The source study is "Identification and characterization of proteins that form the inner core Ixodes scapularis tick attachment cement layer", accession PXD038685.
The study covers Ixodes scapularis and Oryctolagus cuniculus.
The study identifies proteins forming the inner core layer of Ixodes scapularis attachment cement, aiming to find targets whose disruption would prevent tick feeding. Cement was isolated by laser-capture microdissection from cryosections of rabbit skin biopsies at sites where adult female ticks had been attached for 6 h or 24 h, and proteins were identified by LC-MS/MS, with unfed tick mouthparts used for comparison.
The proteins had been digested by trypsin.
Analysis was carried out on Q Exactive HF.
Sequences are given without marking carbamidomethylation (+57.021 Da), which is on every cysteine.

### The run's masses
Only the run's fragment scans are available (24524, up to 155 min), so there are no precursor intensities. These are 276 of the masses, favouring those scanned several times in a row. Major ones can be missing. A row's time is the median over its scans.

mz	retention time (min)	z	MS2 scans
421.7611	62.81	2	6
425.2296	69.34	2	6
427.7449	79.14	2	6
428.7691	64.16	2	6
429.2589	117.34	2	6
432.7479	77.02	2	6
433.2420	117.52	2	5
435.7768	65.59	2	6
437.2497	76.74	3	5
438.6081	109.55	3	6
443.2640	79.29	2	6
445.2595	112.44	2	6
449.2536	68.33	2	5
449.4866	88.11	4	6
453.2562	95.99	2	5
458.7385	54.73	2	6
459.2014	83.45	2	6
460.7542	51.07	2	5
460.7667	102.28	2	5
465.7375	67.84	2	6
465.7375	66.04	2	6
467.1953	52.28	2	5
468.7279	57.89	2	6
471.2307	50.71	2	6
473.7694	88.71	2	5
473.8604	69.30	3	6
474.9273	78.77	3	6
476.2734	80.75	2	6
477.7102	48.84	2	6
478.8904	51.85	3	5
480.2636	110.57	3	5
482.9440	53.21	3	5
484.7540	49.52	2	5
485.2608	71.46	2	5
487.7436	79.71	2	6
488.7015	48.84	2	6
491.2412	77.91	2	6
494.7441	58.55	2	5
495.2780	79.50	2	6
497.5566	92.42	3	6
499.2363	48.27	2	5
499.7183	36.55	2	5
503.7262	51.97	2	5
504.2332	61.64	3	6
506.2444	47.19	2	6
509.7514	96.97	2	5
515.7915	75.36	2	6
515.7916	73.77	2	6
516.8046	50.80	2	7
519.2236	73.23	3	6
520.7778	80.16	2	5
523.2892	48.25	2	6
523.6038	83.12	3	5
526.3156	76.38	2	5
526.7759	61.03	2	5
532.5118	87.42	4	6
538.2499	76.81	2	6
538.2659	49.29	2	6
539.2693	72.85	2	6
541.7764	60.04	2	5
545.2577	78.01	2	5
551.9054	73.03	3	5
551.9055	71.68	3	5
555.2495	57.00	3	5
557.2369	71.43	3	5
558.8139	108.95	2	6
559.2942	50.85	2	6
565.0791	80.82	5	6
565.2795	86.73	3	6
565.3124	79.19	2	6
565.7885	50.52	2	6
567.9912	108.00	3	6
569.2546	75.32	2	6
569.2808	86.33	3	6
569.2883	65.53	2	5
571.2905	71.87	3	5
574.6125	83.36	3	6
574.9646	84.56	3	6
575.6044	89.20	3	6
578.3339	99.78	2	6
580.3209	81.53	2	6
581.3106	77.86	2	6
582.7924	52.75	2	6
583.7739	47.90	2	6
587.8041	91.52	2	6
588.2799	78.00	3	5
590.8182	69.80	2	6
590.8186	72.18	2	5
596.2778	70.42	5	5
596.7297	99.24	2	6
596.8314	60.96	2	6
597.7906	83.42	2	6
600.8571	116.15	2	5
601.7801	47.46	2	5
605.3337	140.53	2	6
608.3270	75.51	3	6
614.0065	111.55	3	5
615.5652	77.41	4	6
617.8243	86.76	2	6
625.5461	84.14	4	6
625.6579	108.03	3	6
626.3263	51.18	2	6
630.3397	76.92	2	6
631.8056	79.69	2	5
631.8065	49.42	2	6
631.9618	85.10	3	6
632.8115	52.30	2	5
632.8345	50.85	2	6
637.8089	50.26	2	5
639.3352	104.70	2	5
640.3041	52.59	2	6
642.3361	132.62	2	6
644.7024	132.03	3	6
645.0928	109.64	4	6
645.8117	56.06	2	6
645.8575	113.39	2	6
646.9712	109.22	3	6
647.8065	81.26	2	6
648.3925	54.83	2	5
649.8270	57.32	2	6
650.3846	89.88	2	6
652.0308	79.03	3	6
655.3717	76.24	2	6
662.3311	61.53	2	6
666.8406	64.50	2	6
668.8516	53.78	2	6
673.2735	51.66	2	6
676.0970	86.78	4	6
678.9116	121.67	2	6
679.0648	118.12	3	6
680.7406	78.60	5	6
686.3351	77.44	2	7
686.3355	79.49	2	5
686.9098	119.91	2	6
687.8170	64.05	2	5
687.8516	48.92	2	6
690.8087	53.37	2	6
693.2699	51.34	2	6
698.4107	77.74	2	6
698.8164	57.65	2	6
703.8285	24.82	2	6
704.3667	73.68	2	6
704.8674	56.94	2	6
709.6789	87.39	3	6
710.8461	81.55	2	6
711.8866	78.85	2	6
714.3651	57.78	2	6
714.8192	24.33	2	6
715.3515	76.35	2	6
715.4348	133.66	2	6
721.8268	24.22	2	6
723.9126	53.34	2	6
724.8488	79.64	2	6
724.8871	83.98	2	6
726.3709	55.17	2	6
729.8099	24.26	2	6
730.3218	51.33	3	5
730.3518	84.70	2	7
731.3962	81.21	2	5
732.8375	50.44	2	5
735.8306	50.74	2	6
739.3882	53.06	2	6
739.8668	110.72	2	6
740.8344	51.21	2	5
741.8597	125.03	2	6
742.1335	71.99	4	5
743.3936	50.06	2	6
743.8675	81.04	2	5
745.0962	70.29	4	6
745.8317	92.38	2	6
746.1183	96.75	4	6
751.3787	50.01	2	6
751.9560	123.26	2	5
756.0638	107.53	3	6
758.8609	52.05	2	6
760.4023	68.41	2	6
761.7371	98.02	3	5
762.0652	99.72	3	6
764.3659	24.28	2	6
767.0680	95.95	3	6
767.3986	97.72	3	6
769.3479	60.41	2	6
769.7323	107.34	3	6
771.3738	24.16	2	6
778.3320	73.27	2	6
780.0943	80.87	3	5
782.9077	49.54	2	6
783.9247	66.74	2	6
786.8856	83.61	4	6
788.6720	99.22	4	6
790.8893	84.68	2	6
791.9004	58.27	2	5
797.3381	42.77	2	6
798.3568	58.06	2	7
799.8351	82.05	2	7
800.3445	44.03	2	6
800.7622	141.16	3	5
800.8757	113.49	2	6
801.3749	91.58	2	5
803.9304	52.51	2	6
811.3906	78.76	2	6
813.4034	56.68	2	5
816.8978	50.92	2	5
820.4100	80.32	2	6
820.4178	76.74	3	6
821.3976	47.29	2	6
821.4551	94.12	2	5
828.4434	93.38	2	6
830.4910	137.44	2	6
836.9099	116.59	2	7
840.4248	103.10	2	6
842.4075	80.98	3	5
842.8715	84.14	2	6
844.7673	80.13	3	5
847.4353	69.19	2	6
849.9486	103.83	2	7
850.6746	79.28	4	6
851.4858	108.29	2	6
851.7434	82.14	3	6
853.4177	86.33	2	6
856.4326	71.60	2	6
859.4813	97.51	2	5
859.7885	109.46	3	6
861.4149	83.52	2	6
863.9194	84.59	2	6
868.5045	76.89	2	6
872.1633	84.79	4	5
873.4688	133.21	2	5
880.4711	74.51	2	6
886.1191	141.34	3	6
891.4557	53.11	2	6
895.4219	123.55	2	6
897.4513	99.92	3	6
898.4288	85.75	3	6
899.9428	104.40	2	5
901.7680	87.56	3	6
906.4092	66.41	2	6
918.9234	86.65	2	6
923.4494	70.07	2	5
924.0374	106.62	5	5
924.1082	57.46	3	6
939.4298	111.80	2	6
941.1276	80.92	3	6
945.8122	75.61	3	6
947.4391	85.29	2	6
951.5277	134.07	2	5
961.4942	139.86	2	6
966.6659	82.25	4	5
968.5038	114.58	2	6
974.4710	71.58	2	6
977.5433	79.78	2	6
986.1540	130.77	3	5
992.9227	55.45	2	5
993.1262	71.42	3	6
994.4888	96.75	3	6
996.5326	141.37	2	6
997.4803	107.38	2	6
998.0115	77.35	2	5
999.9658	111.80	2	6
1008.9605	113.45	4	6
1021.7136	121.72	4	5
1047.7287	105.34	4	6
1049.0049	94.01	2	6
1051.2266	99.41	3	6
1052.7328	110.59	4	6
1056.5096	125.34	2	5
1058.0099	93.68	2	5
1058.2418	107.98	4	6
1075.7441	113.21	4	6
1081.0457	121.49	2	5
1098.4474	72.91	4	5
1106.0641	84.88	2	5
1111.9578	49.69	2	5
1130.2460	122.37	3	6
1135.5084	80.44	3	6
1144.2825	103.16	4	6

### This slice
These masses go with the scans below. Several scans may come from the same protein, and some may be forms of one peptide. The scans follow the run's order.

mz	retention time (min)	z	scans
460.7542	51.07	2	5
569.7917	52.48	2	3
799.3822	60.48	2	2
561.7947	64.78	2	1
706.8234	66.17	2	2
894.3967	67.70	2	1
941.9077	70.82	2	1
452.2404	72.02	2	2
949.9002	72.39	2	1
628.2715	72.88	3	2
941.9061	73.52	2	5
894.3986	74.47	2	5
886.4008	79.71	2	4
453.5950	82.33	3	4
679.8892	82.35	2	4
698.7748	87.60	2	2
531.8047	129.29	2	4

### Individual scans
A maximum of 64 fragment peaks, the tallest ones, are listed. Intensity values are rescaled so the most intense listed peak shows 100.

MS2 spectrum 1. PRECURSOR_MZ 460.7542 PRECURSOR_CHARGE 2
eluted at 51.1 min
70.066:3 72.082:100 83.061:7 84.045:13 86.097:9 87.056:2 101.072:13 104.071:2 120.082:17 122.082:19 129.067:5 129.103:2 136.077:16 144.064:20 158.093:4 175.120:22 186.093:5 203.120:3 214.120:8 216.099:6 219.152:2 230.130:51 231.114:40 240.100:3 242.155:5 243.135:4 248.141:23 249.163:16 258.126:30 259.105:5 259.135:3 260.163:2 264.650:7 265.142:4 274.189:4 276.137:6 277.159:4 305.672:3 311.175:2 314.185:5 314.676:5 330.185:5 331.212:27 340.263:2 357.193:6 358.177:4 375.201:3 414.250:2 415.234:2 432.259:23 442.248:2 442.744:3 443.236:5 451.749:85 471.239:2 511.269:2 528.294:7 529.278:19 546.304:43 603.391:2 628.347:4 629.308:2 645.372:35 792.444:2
Top candidate: QFVNTGVR (secure)
Source protein: Putative vitellogenin-1 (A0A4D5RGV6)
Explained peaks:
72.082,imm V
451.749,precursor-H2O++
546.304,y5
645.372,y6
258.126,b2-H2O
331.212,y3
248.141,a2
432.259,y4
175.120,y1
529.278,y5-NH3
120.082,imm F
101.072,a1
84.045,imm Q-NH3
214.120,int. VN
528.294,y5-H2O
264.650,y5-H2O++
276.137,b2
216.099,int. NT
357.193,b3-H2O
314.185,y3-NH3
314.676,y6-NH3++
358.177,b3-NH3
265.142,y5-NH3++
628.347,y6-NH3
158.093,y1-NH3
274.189,y2
375.201,b3
414.250,y4-H2O
471.239,b4-H2O
87.056,imm N
629.308,b6-H2O
415.234,y4-NH3
792.444,y7

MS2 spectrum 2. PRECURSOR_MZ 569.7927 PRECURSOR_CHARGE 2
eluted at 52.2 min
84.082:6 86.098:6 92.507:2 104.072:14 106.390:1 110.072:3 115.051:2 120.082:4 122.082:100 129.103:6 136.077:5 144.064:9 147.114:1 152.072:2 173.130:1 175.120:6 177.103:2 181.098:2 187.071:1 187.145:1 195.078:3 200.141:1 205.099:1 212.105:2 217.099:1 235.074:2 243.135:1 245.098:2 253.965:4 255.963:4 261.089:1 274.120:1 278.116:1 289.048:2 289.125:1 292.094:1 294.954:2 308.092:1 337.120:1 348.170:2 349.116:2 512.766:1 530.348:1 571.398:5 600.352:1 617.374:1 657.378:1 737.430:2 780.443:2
Top candidate: NPM[Oxidation]YSK[Carbamyl]ALR (uncertain)
Source protein: Putative vitellogenin-1 (A0A4D5RGV6), if the peptide is right
Explained peaks:
86.098,imm L/I
175.120,y1
136.077,imm Y
195.078,b2-NH3
212.105,b2
780.443,y6
530.348,y4
617.374,y5
600.352,y5-NH3
512.766,y8++

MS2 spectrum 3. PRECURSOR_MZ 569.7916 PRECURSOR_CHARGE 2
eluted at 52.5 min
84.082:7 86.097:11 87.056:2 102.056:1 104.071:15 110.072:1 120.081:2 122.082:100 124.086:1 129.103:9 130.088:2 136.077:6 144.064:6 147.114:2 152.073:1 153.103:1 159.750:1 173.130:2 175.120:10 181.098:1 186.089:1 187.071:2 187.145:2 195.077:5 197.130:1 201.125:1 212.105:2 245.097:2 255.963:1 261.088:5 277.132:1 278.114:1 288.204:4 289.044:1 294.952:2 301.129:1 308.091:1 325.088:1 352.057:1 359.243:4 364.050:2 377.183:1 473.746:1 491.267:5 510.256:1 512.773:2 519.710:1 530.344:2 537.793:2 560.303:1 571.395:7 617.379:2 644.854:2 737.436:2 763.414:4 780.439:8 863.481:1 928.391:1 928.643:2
Top candidate: NPM[Oxidation]YSK[Carbamyl]ALR (probable)
Source protein: Putative vitellogenin-1 (A0A4D5RGV6)
Explained peaks:
86.097,imm L/I
175.120,y1
780.439,y6
136.077,imm Y
195.077,b2-NH3
288.204,y2
763.414,y6-NH3
359.243,y3
512.773,y8++
212.105,b2
87.056,a1
617.379,y5
530.344,y4
537.793,precursor-CH4SO++
863.481,y7-CH4SO

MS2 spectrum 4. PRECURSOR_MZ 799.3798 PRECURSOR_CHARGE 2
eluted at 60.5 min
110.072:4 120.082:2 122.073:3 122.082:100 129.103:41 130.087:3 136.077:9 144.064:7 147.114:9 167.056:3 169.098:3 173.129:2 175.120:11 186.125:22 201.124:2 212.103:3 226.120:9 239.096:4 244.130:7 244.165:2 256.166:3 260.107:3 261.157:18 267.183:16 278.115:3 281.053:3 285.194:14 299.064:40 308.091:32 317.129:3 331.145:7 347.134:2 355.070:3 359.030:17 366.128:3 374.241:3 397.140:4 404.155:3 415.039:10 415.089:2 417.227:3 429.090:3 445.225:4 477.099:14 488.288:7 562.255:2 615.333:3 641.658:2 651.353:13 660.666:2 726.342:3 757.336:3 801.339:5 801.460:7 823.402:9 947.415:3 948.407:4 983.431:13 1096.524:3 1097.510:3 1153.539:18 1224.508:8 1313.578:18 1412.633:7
Top candidate: GKVCGLCGDYNLNK (secure)
Source protein: Putative vitellogenin-1 (A0A4D5RGV6)
Explained peaks:
129.103,y1-H2O
186.125,b2
1153.539,y10
261.157,y2
1313.578,y11
267.183,b3-H2O
285.194,b3
651.353,y5
983.431,y8
823.402,y7
136.077,imm Y
147.114,y1
331.145,int. CGL
488.288,y4
1412.633,y12
244.130,y2-NH3
445.225,b4
615.333,b6
130.087,y1-NH3
374.241,y3
1096.524,y9
317.129,int. VCG
169.098,b2-NH3
947.415,b9

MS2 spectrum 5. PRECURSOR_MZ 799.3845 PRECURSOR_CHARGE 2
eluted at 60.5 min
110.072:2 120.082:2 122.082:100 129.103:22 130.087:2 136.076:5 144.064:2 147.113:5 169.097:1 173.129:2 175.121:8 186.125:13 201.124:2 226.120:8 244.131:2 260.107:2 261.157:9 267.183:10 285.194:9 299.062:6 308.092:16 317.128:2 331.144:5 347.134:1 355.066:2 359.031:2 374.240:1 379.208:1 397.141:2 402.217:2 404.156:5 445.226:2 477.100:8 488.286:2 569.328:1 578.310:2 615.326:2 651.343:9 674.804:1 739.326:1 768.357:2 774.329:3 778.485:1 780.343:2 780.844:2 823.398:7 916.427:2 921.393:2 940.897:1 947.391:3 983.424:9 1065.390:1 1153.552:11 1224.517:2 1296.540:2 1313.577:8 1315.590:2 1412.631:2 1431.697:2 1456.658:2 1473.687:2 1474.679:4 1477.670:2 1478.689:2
Same precursor as scan 4 and at about the same time. Recurring here: that scan's y3, y4, y5, y7, y8, y10, y11 and y12.
Top candidate: GKVCGLCGDYNLNK (secure)
Source protein: Putative vitellogenin-1 (A0A4D5RGV6)
Explained peaks:
129.103,y1-H2O
186.125,b2
1153.552,y10
267.183,b3-H2O
285.194,b3
261.157,y2
651.343,y5
983.424,y8
1313.577,y11
823.398,y7
147.113,y1
331.144,int. CGL
136.076,imm Y
1412.631,y12
445.226,b4
488.286,y4
130.087,y1-NH3
615.326,b6
317.128,int. VCG
1296.540,y11-NH3
1224.517,b11
244.131,y2-NH3
169.097,b2-NH3
374.240,y3

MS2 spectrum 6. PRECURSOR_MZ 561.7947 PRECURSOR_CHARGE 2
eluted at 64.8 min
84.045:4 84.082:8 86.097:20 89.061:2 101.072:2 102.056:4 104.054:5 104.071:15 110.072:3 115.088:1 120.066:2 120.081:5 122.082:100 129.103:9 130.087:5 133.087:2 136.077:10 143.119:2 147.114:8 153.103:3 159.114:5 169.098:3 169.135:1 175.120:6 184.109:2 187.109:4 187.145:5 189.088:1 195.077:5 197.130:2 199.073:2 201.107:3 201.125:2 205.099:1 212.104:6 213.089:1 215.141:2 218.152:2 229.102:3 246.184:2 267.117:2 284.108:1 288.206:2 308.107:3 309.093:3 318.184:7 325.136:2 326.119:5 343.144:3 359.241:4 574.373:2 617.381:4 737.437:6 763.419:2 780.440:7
Compared with scan 3, this peptide measures about 15.99 Da lighter. Shared peaks include that scan's b2, y1, y2, y3, y5 and y6.
Top candidate: NPMYSK[Carbamyl]ALR (probable)
Source protein: Putative vitellogenin-1 (A0A4D5RGV6)
Explained peaks:
86.097,imm L/I
136.077,imm Y
780.440,y6
175.120,y1
212.104,b2
326.119,b3-NH3
104.054,imm M
195.077,b2-NH3
617.381,y5
359.241,y3
343.144,b3
288.206,y2
763.419,y6-NH3
184.109,a2
325.136,b3-H2O

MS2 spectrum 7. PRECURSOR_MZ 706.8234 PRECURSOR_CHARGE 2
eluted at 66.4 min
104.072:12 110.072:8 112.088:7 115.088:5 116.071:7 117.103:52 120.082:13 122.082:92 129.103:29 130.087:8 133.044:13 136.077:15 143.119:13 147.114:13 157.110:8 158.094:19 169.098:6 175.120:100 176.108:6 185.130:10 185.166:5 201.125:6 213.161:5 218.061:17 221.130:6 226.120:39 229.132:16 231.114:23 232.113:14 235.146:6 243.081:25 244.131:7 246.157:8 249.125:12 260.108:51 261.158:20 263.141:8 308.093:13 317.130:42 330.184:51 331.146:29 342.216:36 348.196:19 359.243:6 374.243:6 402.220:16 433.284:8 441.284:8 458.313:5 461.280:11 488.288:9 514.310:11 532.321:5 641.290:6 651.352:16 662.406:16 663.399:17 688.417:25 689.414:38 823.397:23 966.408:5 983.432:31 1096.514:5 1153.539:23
Relative to scan 4, the neutral mass is about 185.11 Da lighter. The peaks in common include that scan's y2, y3, y4, y5, y7, y8, y9 and y10. Moved by the same mass: scan 4's b4 to 260.108 (b2 here).
Top candidate: VCGLCGDYNLNK (secure)
Source protein: Putative vitellogenin-1 (A0A4D5RGV6)
Explained peaks:
260.108,b2
317.130,b3
983.432,y8
129.103,y1-H2O
331.146,int. CGL
823.397,y7
1153.539,y10
261.158,y2
651.352,y5
136.077,imm Y
232.113,a2
133.044,imm C(cam)
147.114,y1
488.288,y4
130.087,y1-NH3
244.131,y2-NH3
374.243,y3
966.408,y8-NH3
1096.514,y9

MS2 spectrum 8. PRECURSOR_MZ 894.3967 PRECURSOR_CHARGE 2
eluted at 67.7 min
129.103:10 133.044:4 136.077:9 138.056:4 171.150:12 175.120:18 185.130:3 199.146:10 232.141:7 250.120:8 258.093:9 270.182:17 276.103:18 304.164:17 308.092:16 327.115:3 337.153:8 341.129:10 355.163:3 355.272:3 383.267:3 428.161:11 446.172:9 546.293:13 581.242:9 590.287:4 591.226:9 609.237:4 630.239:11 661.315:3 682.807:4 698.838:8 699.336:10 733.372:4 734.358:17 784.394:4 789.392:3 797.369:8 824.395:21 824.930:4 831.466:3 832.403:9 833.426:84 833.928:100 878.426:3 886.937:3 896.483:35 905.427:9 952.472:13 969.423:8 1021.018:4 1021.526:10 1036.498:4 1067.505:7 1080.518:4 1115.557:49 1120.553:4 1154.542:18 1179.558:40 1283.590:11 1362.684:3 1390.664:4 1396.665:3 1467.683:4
Top candidate: SPCTYPIGDTCTLM[Oxidation]R (probable)
Source protein: Putative vitellogenin-1 (A0A4D5RGV6)
Explained peaks:
1115.557,y10-CH4SO
1179.558,y10
175.120,y1
428.161,b4-H2O
581.242,a5
905.427,y8-CH4SO
446.172,b4
591.226,b5-H2O
136.077,imm Y
969.423,y8
797.369,y6
133.044,imm C(cam)
733.372,y6-CH4SO
590.287,y10++
609.237,b5
327.115,b3-H2O

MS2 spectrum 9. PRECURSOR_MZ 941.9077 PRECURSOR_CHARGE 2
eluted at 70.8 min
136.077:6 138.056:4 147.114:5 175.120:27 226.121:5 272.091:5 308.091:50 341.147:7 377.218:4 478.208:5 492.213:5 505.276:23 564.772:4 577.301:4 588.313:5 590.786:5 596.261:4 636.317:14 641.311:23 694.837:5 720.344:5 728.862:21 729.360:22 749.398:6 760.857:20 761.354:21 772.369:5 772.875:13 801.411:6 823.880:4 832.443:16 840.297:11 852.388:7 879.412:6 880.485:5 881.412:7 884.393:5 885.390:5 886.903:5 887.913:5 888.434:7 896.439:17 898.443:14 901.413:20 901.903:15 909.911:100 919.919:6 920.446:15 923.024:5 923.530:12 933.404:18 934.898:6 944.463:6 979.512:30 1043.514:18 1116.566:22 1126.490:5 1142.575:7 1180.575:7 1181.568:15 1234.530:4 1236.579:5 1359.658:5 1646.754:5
Top candidate: DCSPNEHFM[Oxidation]IMGATTR (secure)
Source protein: Putative vitellogenin-1 (A0A4D5RGV6)
Explained peaks:
979.512,y9-CH4SO
175.120,y1
505.276,y5
1116.566,y10-CH4SO
729.360,y13-CH4SO++ iso1
761.354,y13++ iso1
728.862,y13-CH4SO++
760.857,y13++
933.404,precursor-NH3++
1043.514,y9
896.439,y8
832.443,y8-CH4SO
636.317,y6
840.297,b7
1180.575,y10
852.388,y15-CH4SO++
341.147,int. PNE
749.398,y7
879.412,y8-NH3
1359.658,y12-CH4SO
884.393,y15++
590.786,y10++
478.208,int. PNEH
377.218,y3

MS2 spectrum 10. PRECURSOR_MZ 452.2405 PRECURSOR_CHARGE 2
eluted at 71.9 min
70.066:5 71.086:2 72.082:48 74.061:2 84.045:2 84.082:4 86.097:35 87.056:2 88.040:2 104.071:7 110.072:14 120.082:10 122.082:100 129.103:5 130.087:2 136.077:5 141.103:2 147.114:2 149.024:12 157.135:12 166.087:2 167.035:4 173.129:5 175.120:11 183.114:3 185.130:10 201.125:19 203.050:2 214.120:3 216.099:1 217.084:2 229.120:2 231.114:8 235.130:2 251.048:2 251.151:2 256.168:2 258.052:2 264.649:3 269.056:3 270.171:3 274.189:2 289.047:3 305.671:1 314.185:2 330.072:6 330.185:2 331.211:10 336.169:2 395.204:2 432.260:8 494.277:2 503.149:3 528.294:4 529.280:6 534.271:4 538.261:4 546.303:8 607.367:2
Against scan 1, the neutral mass is about 17.03 Da lighter. Recurring here: scan 1's y1, y2, y3, y4 and y5.
Top candidate: [Gln->pyro-Glu]-QFVNTGVR (secure)
Source protein: Putative vitellogenin-1 (A0A4D5RGV6)
Explained peaks:
72.082,imm V
175.120,y1
331.211,y3
120.082,imm F
432.260,y4
546.303,y5
231.114,a2
529.280,y5-NH3
528.294,y5-H2O
264.649,y5-H2O++
87.056,imm N
274.189,y2
74.061,imm T
84.045,a1
330.185,a3
314.185,y3-NH3

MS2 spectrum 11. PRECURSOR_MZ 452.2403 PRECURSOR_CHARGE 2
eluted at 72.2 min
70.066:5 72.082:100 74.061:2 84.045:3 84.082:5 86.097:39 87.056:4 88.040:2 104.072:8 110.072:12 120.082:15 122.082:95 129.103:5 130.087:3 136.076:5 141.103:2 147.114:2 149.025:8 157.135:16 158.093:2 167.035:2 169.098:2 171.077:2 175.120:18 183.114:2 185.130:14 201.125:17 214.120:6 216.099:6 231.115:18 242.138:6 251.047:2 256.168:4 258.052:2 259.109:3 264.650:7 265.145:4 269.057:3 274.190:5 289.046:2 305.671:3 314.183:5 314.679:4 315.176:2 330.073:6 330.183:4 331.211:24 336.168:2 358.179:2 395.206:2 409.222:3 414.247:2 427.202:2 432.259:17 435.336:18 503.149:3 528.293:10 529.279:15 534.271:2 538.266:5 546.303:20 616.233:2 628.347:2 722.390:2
Same precursor as scan 10 and at about the same time. The peaks in common include scan 10's y1, y2, y3, y4 and y5.
Top candidate: [Gln->pyro-Glu]-QFVNTGVR (secure)
Source protein: Putative vitellogenin-1 (A0A4D5RGV6)
Explained peaks:
72.082,imm V
331.211,y3
546.303,y5
175.120,y1
231.115,a2
432.259,y4
120.082,imm F
529.279,y5-NH3
528.293,y5-H2O
264.650,y5-H2O++
214.120,int. VN
216.099,int. NT
274.190,y2
314.183,y3-NH3
330.183,a3
314.679,y6-NH3++
87.056,imm N
265.145,y5-NH3++
259.109,b2
84.045,a1
158.093,y1-NH3
74.061,imm T
358.179,b3
628.347,y6-NH3
414.247,y4-H2O

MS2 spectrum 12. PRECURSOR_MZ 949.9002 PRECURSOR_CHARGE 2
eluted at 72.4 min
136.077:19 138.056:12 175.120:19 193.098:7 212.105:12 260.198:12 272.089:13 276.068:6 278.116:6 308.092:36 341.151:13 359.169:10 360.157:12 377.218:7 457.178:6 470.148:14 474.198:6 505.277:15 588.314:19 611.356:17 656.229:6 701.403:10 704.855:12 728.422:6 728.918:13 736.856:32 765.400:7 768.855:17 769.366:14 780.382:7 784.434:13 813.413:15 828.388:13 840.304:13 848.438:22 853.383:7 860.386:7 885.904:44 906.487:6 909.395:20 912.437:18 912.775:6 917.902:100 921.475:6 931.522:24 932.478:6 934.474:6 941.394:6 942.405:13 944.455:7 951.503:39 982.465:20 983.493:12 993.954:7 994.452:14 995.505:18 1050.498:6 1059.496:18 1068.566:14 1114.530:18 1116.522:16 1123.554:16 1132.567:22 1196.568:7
Relative to scan 9, the neutral mass is about 15.99 Da heavier. Shared peaks include that scan's b7, y1, y3 and y5. Moved by the same mass, divided by the ion's charge: that scan's y7 to 765.400, y8 to 912.437, y10 to 1196.568, y13++ to 768.855.
Top candidate: DCSPNEHFM[Oxidation]IM[Oxidation]GATTR (probable)
Source protein: Putative vitellogenin-1 (A0A4D5RGV6)
Explained peaks:
917.902,precursor-CH4SO++
736.856,y13-CH4SO++
1132.567,y10-CH4SO
848.438,y8-CH4SO
175.120,y1
588.314,y6-CH4SO
995.505,y9-CH4SO
912.437,y8
768.855,y13++
505.277,y5
840.304,b7
701.403,y7-CH4SO
765.400,y7
377.218,y3
1196.568,y10
941.394,precursor-NH3++
276.068,b2

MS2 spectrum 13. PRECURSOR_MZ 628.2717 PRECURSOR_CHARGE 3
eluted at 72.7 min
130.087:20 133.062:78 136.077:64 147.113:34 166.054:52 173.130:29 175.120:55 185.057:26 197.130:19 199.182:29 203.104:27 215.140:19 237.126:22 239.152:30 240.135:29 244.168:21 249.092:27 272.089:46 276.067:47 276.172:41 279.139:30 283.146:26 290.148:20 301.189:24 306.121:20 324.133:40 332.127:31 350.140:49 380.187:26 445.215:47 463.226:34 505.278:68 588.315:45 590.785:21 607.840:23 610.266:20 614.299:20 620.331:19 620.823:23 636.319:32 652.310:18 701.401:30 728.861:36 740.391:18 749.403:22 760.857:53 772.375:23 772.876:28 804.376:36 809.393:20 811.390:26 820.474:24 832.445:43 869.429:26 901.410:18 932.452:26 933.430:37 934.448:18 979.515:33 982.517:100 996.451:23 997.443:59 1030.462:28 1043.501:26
The same neutral mass as scan 9, at another charge, but 2 min later. Recurring here: that scan's y1, y5, y6, y7, y9, y10++ and y13++.
Top candidate: DCSPNEHFM[Oxidation]IMGATTR (secure)
Source protein: Putative vitellogenin-1 (A0A4D5RGV6)
Explained peaks:
505.278,y5
175.120,y1
760.857,y13++
276.067,b2
832.445,y8-CH4SO
276.172,y2
804.376,y14++
728.861,y13-CH4SO++
979.515,y9-CH4SO
636.319,y6
772.876,y14-CH4SO++ iso1
1043.501,y9
772.375,y14-CH4SO++
749.403,y7
590.785,y10++

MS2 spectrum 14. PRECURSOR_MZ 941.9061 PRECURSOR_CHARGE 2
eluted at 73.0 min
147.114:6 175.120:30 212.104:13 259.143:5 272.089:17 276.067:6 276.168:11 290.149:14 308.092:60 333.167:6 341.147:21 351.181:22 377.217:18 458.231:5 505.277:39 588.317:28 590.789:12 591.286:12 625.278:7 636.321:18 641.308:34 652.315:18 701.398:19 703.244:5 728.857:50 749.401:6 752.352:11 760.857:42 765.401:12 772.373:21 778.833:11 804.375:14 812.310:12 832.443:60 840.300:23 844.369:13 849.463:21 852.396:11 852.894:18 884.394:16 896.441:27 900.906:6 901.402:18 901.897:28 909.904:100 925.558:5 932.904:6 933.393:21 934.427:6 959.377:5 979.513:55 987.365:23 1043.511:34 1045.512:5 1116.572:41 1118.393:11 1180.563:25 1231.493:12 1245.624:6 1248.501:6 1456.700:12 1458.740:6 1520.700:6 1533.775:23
The same precursor as scan 9, but 2 min later. A modification may sit on another residue here, which would move the fragments between the two sites. Shared peaks include that scan's y3, y5, y8, y9, y10, y10++, y13++ and y15++.
Top candidate: DCSPNEHFMIM[Oxidation]GATTR (probable)
Source protein: Putative vitellogenin-1 (A0A4D5RGV6)
Explained peaks:
909.904,precursor-CH4SO++
832.443,y8-CH4SO
979.513,y9-CH4SO
728.857,y13-CH4SO++
760.857,y13++
1116.572,y10-CH4SO
505.277,y5
1043.511,y9
175.120,y1
588.317,y6-CH4SO
896.441,y8
1180.563,y10
987.365,b8
840.300,b7
341.147,int. PNE
933.393,precursor-NH3++
772.373,y14-CH4SO++
701.398,y7-CH4SO
852.894,y15-CH4SO++ iso1
377.217,y3
652.315,y6
884.394,y15++
804.375,y14++
765.401,y7
591.286,y10++ iso1
1231.493,b10
812.310,a7
590.789,y10++
276.168,y2
752.352,y13-NH3++
852.396,y15-CH4SO++
625.278,int. PNEHF
276.067,b2
1520.700,y13
932.904,precursor-H2O++
703.244,b6
959.377,a8
259.143,y2-NH3

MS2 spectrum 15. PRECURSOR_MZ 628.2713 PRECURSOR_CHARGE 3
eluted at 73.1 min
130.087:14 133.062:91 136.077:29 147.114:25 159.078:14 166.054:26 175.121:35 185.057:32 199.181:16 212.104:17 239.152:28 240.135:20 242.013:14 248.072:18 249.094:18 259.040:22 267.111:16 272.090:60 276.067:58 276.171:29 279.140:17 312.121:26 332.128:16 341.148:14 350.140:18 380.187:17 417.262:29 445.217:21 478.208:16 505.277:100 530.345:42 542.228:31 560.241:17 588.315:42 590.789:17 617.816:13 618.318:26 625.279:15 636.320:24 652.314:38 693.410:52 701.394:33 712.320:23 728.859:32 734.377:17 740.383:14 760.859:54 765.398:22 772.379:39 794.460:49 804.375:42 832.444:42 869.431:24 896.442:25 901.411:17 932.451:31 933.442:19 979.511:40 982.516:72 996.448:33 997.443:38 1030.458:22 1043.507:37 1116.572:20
The same precursor as scan 13 and at about the same time. A modification may sit on another residue here, which would move the fragments between the two sites. Recurring here: that scan's b2, y1, y2, y5, y9, y10++, y13++ and y14++.
Top candidate: DCSPNEHFMIM[Oxidation]GATTR (secure)
Source protein: Putative vitellogenin-1 (A0A4D5RGV6)
Explained peaks:
505.277,y5
276.067,b2
760.859,y13++
832.444,y8-CH4SO
588.315,y6-CH4SO
804.375,y14++
979.511,y9-CH4SO
772.379,y14-CH4SO++
652.314,y6
1043.507,y9
175.121,y1
728.859,y13-CH4SO++
276.171,y2
896.442,y8
765.398,y7
1116.572,y10-CH4SO
248.072,a2
590.789,y10++
478.208,int. PNEH
625.279,int. PNEHF
341.148,int. PNE

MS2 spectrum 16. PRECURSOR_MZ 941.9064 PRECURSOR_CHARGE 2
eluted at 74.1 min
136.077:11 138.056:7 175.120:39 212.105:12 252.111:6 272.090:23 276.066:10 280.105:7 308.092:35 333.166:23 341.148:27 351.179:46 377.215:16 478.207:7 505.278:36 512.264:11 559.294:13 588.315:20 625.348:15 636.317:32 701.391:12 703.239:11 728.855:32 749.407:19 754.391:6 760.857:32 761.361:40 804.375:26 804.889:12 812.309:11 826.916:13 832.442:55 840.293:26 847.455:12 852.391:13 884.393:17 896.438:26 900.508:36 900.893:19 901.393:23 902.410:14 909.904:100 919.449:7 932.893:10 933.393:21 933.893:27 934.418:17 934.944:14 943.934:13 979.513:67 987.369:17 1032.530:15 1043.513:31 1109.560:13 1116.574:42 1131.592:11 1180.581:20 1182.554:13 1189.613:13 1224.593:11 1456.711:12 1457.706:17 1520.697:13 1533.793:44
The same precursor as scan 14. A modification may sit on another residue here, which would move the fragments between the two sites. Recurring here: that scan's y5, y8, y9, y10, y13, y13++, y14++ and y15++.
Top candidate: DCSPNEHFM[Oxidation]IMGATTR (secure)
Source protein: Putative vitellogenin-1 (A0A4D5RGV6)
Explained peaks:
909.904,precursor-CH4SO++
979.513,y9-CH4SO
832.442,y8-CH4SO
1116.574,y10-CH4SO
761.361,y13++ iso1
175.120,y1
505.278,y5
728.855,y13-CH4SO++
636.317,y6
760.857,y13++
1043.513,y9
933.893,precursor-NH3++ iso1
341.148,int. PNE
804.375,y14++
896.438,y8
840.293,b7
933.393,precursor-NH3++
1180.581,y10
749.407,y7
1457.706,y13-CH4SO iso1
884.393,y15++
987.369,b8
377.215,y3
1520.697,y13
852.391,y15-CH4SO++
1456.711,y13-CH4SO
703.239,b6
812.309,a7
276.066,b2
932.893,precursor-H2O++
478.207,int. PNEH

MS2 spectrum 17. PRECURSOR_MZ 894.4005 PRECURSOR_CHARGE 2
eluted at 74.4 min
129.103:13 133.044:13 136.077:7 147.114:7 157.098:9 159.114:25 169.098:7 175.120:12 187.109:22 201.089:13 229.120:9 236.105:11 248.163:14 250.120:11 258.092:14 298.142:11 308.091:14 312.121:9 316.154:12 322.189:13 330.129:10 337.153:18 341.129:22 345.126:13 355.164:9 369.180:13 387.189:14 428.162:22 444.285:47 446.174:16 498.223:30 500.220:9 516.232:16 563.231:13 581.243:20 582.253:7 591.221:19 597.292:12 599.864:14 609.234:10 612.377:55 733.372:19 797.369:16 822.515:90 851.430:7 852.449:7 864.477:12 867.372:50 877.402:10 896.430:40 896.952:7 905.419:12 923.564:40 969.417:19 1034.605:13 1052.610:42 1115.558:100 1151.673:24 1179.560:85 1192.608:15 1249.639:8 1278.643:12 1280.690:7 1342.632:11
Same precursor as scan 8, but 7 min later. Shared peaks include scan 8's b4, b5, y1, y6, y8 and y10.
Top candidate: SPCTYPIGDTCTLM[Oxidation]R (probable)
Source protein: Putative vitellogenin-1 (A0A4D5RGV6)
Explained peaks:
1115.558,y10-CH4SO
1179.560,y10
428.162,b4-H2O
581.243,a5
733.372,y6-CH4SO
591.221,b5-H2O
969.417,y8
797.369,y6
446.174,b4
133.044,imm C(cam)
345.126,b3
175.120,y1
905.419,y8-CH4SO
1342.632,y11
609.234,b5
157.098,a2
136.077,imm Y

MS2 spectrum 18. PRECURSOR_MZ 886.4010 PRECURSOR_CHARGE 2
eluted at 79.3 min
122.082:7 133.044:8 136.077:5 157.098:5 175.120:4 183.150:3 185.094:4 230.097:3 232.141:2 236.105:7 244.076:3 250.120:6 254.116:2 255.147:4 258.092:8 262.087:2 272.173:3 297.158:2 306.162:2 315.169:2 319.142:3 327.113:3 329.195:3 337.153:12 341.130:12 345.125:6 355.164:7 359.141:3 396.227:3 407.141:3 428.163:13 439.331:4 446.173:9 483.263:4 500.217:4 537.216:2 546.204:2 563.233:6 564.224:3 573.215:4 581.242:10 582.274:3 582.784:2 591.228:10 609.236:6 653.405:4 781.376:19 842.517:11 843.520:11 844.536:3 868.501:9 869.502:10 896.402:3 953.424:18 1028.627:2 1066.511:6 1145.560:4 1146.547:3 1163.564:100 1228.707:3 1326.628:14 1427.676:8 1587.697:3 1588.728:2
Against scan 8, the neutral mass is about 15.99 Da lighter. The peaks in common include scan 8's b4, b5 and y1. Moved by the same mass: scan 8's y6 to 781.376, y8 to 953.424, y10 to 1163.564.
Top candidate: SPCTYPIGDTCTLMR (secure)
Source protein: Putative vitellogenin-1 (A0A4D5RGV6)
Explained peaks:
1163.564,y10
781.376,y6
953.424,y8
1326.628,y11
428.163,b4-H2O
341.130,int. PCT-H2O
581.242,a5
591.228,b5-H2O
446.173,b4
133.044,imm C(cam)
258.092,int. PC
1427.676,y12
345.125,b3
609.236,b5
1066.511,y9
157.098,a2
136.077,imm Y
175.120,y1
185.094,b2
1145.560,y10-H2O
1146.547,y10-NH3
359.141,int. PCT
327.113,b3-H2O
896.402,y7
244.076,int. CT-H2O
1587.697,y13
230.097,int. PC-CO
262.087,int. CT
306.162,y2

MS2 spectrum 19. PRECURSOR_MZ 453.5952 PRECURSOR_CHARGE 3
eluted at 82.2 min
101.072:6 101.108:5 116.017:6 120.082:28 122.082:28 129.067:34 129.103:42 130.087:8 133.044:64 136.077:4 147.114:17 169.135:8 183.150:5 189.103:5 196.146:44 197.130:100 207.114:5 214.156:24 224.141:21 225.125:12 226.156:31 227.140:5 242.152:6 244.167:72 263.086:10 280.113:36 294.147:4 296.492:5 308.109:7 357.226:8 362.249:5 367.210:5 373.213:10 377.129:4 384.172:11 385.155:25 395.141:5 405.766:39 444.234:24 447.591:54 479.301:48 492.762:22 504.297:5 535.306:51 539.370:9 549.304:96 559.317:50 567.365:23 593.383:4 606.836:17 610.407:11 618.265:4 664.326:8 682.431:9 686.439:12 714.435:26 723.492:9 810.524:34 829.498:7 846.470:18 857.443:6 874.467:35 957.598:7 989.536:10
Top candidate: QICFSIRPLPK (secure)
Source protein: Putative vitellogenin-1 (A0A4D5RGV6)
Explained peaks:
549.304,b9-H2O++
244.167,y2
133.044,imm C(cam)
447.591,precursor-H2O+++
559.317,y9++
479.301,y8++
129.103,y1-H2O
405.766,y7++
280.113,int. CF-CO
810.524,y7
226.156,y2-H2O
120.082,imm F
385.155,b3-NH3
444.234,b7-H2O++
214.156,a2
492.762,b8-H2O++
224.141,b2-H2O
147.114,y1
606.836,b10++
225.125,b2-NH3
384.172,b3-H2O
610.407,y5
373.213,y9+++
723.492,y6
130.087,y1-NH3
357.226,int. SIR
308.109,int. CF
957.598,y8
242.152,b2
101.072,a1
504.297,int. FSIR
395.141,int. CFS
227.140,y2-NH3
362.249,y6++
101.108,imm K
593.383,y5-NH3
377.129,int. CFS-H2O

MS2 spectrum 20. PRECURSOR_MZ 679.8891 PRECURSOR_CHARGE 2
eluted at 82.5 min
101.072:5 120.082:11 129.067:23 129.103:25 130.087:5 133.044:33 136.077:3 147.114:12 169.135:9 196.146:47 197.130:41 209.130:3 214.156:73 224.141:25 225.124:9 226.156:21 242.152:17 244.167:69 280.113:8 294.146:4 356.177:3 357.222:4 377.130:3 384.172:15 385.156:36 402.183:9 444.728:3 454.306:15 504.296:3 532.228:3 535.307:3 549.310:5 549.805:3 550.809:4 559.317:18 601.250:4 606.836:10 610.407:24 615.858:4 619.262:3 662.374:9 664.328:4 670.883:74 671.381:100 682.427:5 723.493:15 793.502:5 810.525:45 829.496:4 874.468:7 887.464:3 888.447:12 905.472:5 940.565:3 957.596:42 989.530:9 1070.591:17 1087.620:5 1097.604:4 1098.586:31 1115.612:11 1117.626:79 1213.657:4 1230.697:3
Same neutral mass as scan 19, in a different charge state and at about the same time. The peaks in common include that scan's b10++, y1, y2, y5, y6, y7, y8 and y9++.
Top candidate: QICFSIRPLPK (secure)
Source protein: Putative vitellogenin-1 (A0A4D5RGV6)
Explained peaks:
671.381,precursor-NH3++
1117.626,y9
670.883,precursor-H2O++
214.156,a2
244.167,y2
810.525,y7
957.596,y8
385.156,b3-NH3
133.044,imm C(cam)
1098.586,b9-NH3
224.141,b2-H2O
129.103,y1-H2O
610.407,y5
226.156,y2-H2O
559.317,y9++
242.152,b2
723.493,y6
384.172,b3-H2O
454.306,y4
888.447,b7-NH3
147.114,y1
1115.612,b9
120.082,imm F
606.836,b10++
225.124,b2-NH3
402.183,b3
905.472,b7
793.502,y7-NH3
1087.620,a9
130.087,y1-NH3
101.072,a1
615.858,y10++
1097.604,b9-H2O
550.809,y9-NH3++
532.228,b4-NH3
940.565,y8-NH3
504.296,int. FSIR
887.464,b7-H2O
444.728,b7-NH3++
619.262,b5-NH3

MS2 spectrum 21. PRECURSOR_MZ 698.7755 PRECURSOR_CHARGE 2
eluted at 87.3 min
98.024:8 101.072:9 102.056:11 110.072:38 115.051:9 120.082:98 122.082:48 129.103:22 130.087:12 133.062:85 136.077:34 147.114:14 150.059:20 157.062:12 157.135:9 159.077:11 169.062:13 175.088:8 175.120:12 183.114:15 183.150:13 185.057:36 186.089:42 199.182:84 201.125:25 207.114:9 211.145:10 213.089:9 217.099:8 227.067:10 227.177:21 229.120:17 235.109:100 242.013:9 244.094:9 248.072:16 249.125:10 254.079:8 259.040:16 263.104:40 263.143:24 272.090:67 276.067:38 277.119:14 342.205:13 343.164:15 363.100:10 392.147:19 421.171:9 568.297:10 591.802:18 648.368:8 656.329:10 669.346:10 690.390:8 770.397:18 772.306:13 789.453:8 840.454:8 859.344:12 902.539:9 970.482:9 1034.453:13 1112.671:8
Top candidate: DCSPNEHFM[Oxidation]IM (uncertain)
Source protein: Putative vitellogenin-1 (A0A4D5RGV6), if the peptide is right
Explained peaks:
120.082,imm F
276.067,b2
110.072,imm H
263.143,y2
150.059,y1
248.072,a2
1034.453,y8
102.056,imm E
363.100,b3

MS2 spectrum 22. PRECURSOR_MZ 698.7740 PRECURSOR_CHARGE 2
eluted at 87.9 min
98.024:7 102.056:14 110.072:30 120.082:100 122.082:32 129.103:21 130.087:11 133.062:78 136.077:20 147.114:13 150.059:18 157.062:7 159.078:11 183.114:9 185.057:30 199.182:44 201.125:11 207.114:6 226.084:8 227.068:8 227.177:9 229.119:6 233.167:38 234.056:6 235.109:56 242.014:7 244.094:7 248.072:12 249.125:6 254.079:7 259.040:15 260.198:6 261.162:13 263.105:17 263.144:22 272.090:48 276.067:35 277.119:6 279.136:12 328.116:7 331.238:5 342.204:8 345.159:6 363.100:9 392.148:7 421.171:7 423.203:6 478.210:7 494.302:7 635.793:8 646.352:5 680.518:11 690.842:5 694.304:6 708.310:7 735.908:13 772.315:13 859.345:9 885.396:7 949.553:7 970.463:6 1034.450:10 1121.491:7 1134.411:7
Top candidate: DCSPNEHFM[Oxidation]IM (uncertain) or DCSPNEH[Oxidation]FMIM (outside chance)
Source protein: Putative vitellogenin-1 (A0A4D5RGV6), if the peptide is right
Explained peaks for the leading candidate:
120.082,imm F
276.067,b2
110.072,imm H
263.144,y2
150.059,y1
102.056,imm E
772.315,int. PNEHFM[Oxidation]
248.072,a2
1034.450,y8
363.100,b3
1121.491,y9
1134.411,b9
478.210,int. PNEH
694.304,y5

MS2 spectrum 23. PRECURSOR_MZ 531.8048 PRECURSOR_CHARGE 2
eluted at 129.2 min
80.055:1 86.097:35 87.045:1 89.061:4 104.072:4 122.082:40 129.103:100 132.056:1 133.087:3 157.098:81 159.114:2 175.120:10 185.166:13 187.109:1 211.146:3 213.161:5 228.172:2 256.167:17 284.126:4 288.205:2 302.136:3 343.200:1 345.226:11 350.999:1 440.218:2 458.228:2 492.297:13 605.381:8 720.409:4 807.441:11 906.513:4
Top candidate: [Carbamyl]-IISDVFGIR (probable)
Source protein: Putative vitellogenin-1 (A0A4D5RGV6)
Explained peaks:
129.103,a1
157.098,b1
86.097,imm L/I
492.297,y4
345.226,y3
175.120,y1
284.126,int. SDV-H2O
906.513,y8
302.136,int. SDV
288.205,y2

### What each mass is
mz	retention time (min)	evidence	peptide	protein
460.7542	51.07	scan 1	QFVNTGVR	Putative vitellogenin-1 (A0A4D5RGV6)
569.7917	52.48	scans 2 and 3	NPM[Oxidation]YSK[Carbamyl]ALR	Putative vitellogenin-1 (A0A4D5RGV6)
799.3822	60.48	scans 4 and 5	GKVCGLCGDYNLNK	Putative vitellogenin-1 (A0A4D5RGV6)
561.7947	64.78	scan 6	NPMYSK[Carbamyl]ALR	Putative vitellogenin-1 (A0A4D5RGV6)
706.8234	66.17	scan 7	VCGLCGDYNLNK	Putative vitellogenin-1 (A0A4D5RGV6)
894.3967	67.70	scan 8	SPCTYPIGDTCTLM[Oxidation]R	Putative vitellogenin-1 (A0A4D5RGV6)
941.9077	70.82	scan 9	DCSPNEHFM[Oxidation]IMGATTR	Putative vitellogenin-1 (A0A4D5RGV6)
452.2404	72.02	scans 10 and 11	[Gln->pyro-Glu]-QFVNTGVR	Putative vitellogenin-1 (A0A4D5RGV6)
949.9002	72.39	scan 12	DCSPNEHFM[Oxidation]IM[Oxidation]GATTR	Putative vitellogenin-1 (A0A4D5RGV6)
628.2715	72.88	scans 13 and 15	DCSPNEHFMIM[Oxidation]GATTR	Putative vitellogenin-1 (A0A4D5RGV6)
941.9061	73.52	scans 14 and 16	DCSPNEHFM[Oxidation]IMGATTR	Putative vitellogenin-1 (A0A4D5RGV6)
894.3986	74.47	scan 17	SPCTYPIGDTCTLM[Oxidation]R	Putative vitellogenin-1 (A0A4D5RGV6)
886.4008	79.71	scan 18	SPCTYPIGDTCTLMR	Putative vitellogenin-1 (A0A4D5RGV6)
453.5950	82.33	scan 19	QICFSIRPLPK	Putative vitellogenin-1 (A0A4D5RGV6)
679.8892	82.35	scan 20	QICFSIRPLPK	Putative vitellogenin-1 (A0A4D5RGV6)
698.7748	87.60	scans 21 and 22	DCSPNEHFM[Oxidation]IM (only a guess)	Putative vitellogenin-1 (A0A4D5RGV6), if the peptide is right
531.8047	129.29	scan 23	[Carbamyl]-IISDVFGIR	Putative vitellogenin-1 (A0A4D5RGV6)

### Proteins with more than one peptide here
- Scans 1, 3, 4, 5, 6, 7, 8, 9, 10, 11, 12, 13, 14, 15, 16, 17, 18, 19, 20 and 23: 8 peptides of Putative vitellogenin-1 (A0A4D5RGV6). These scans cover residues 1432-1456, 1494-1501, 1519-1527, 1545-1558, 1594-1608 and 1621-1631 of its 1693 residues. Scans 2, 21 and 22 may belong here too.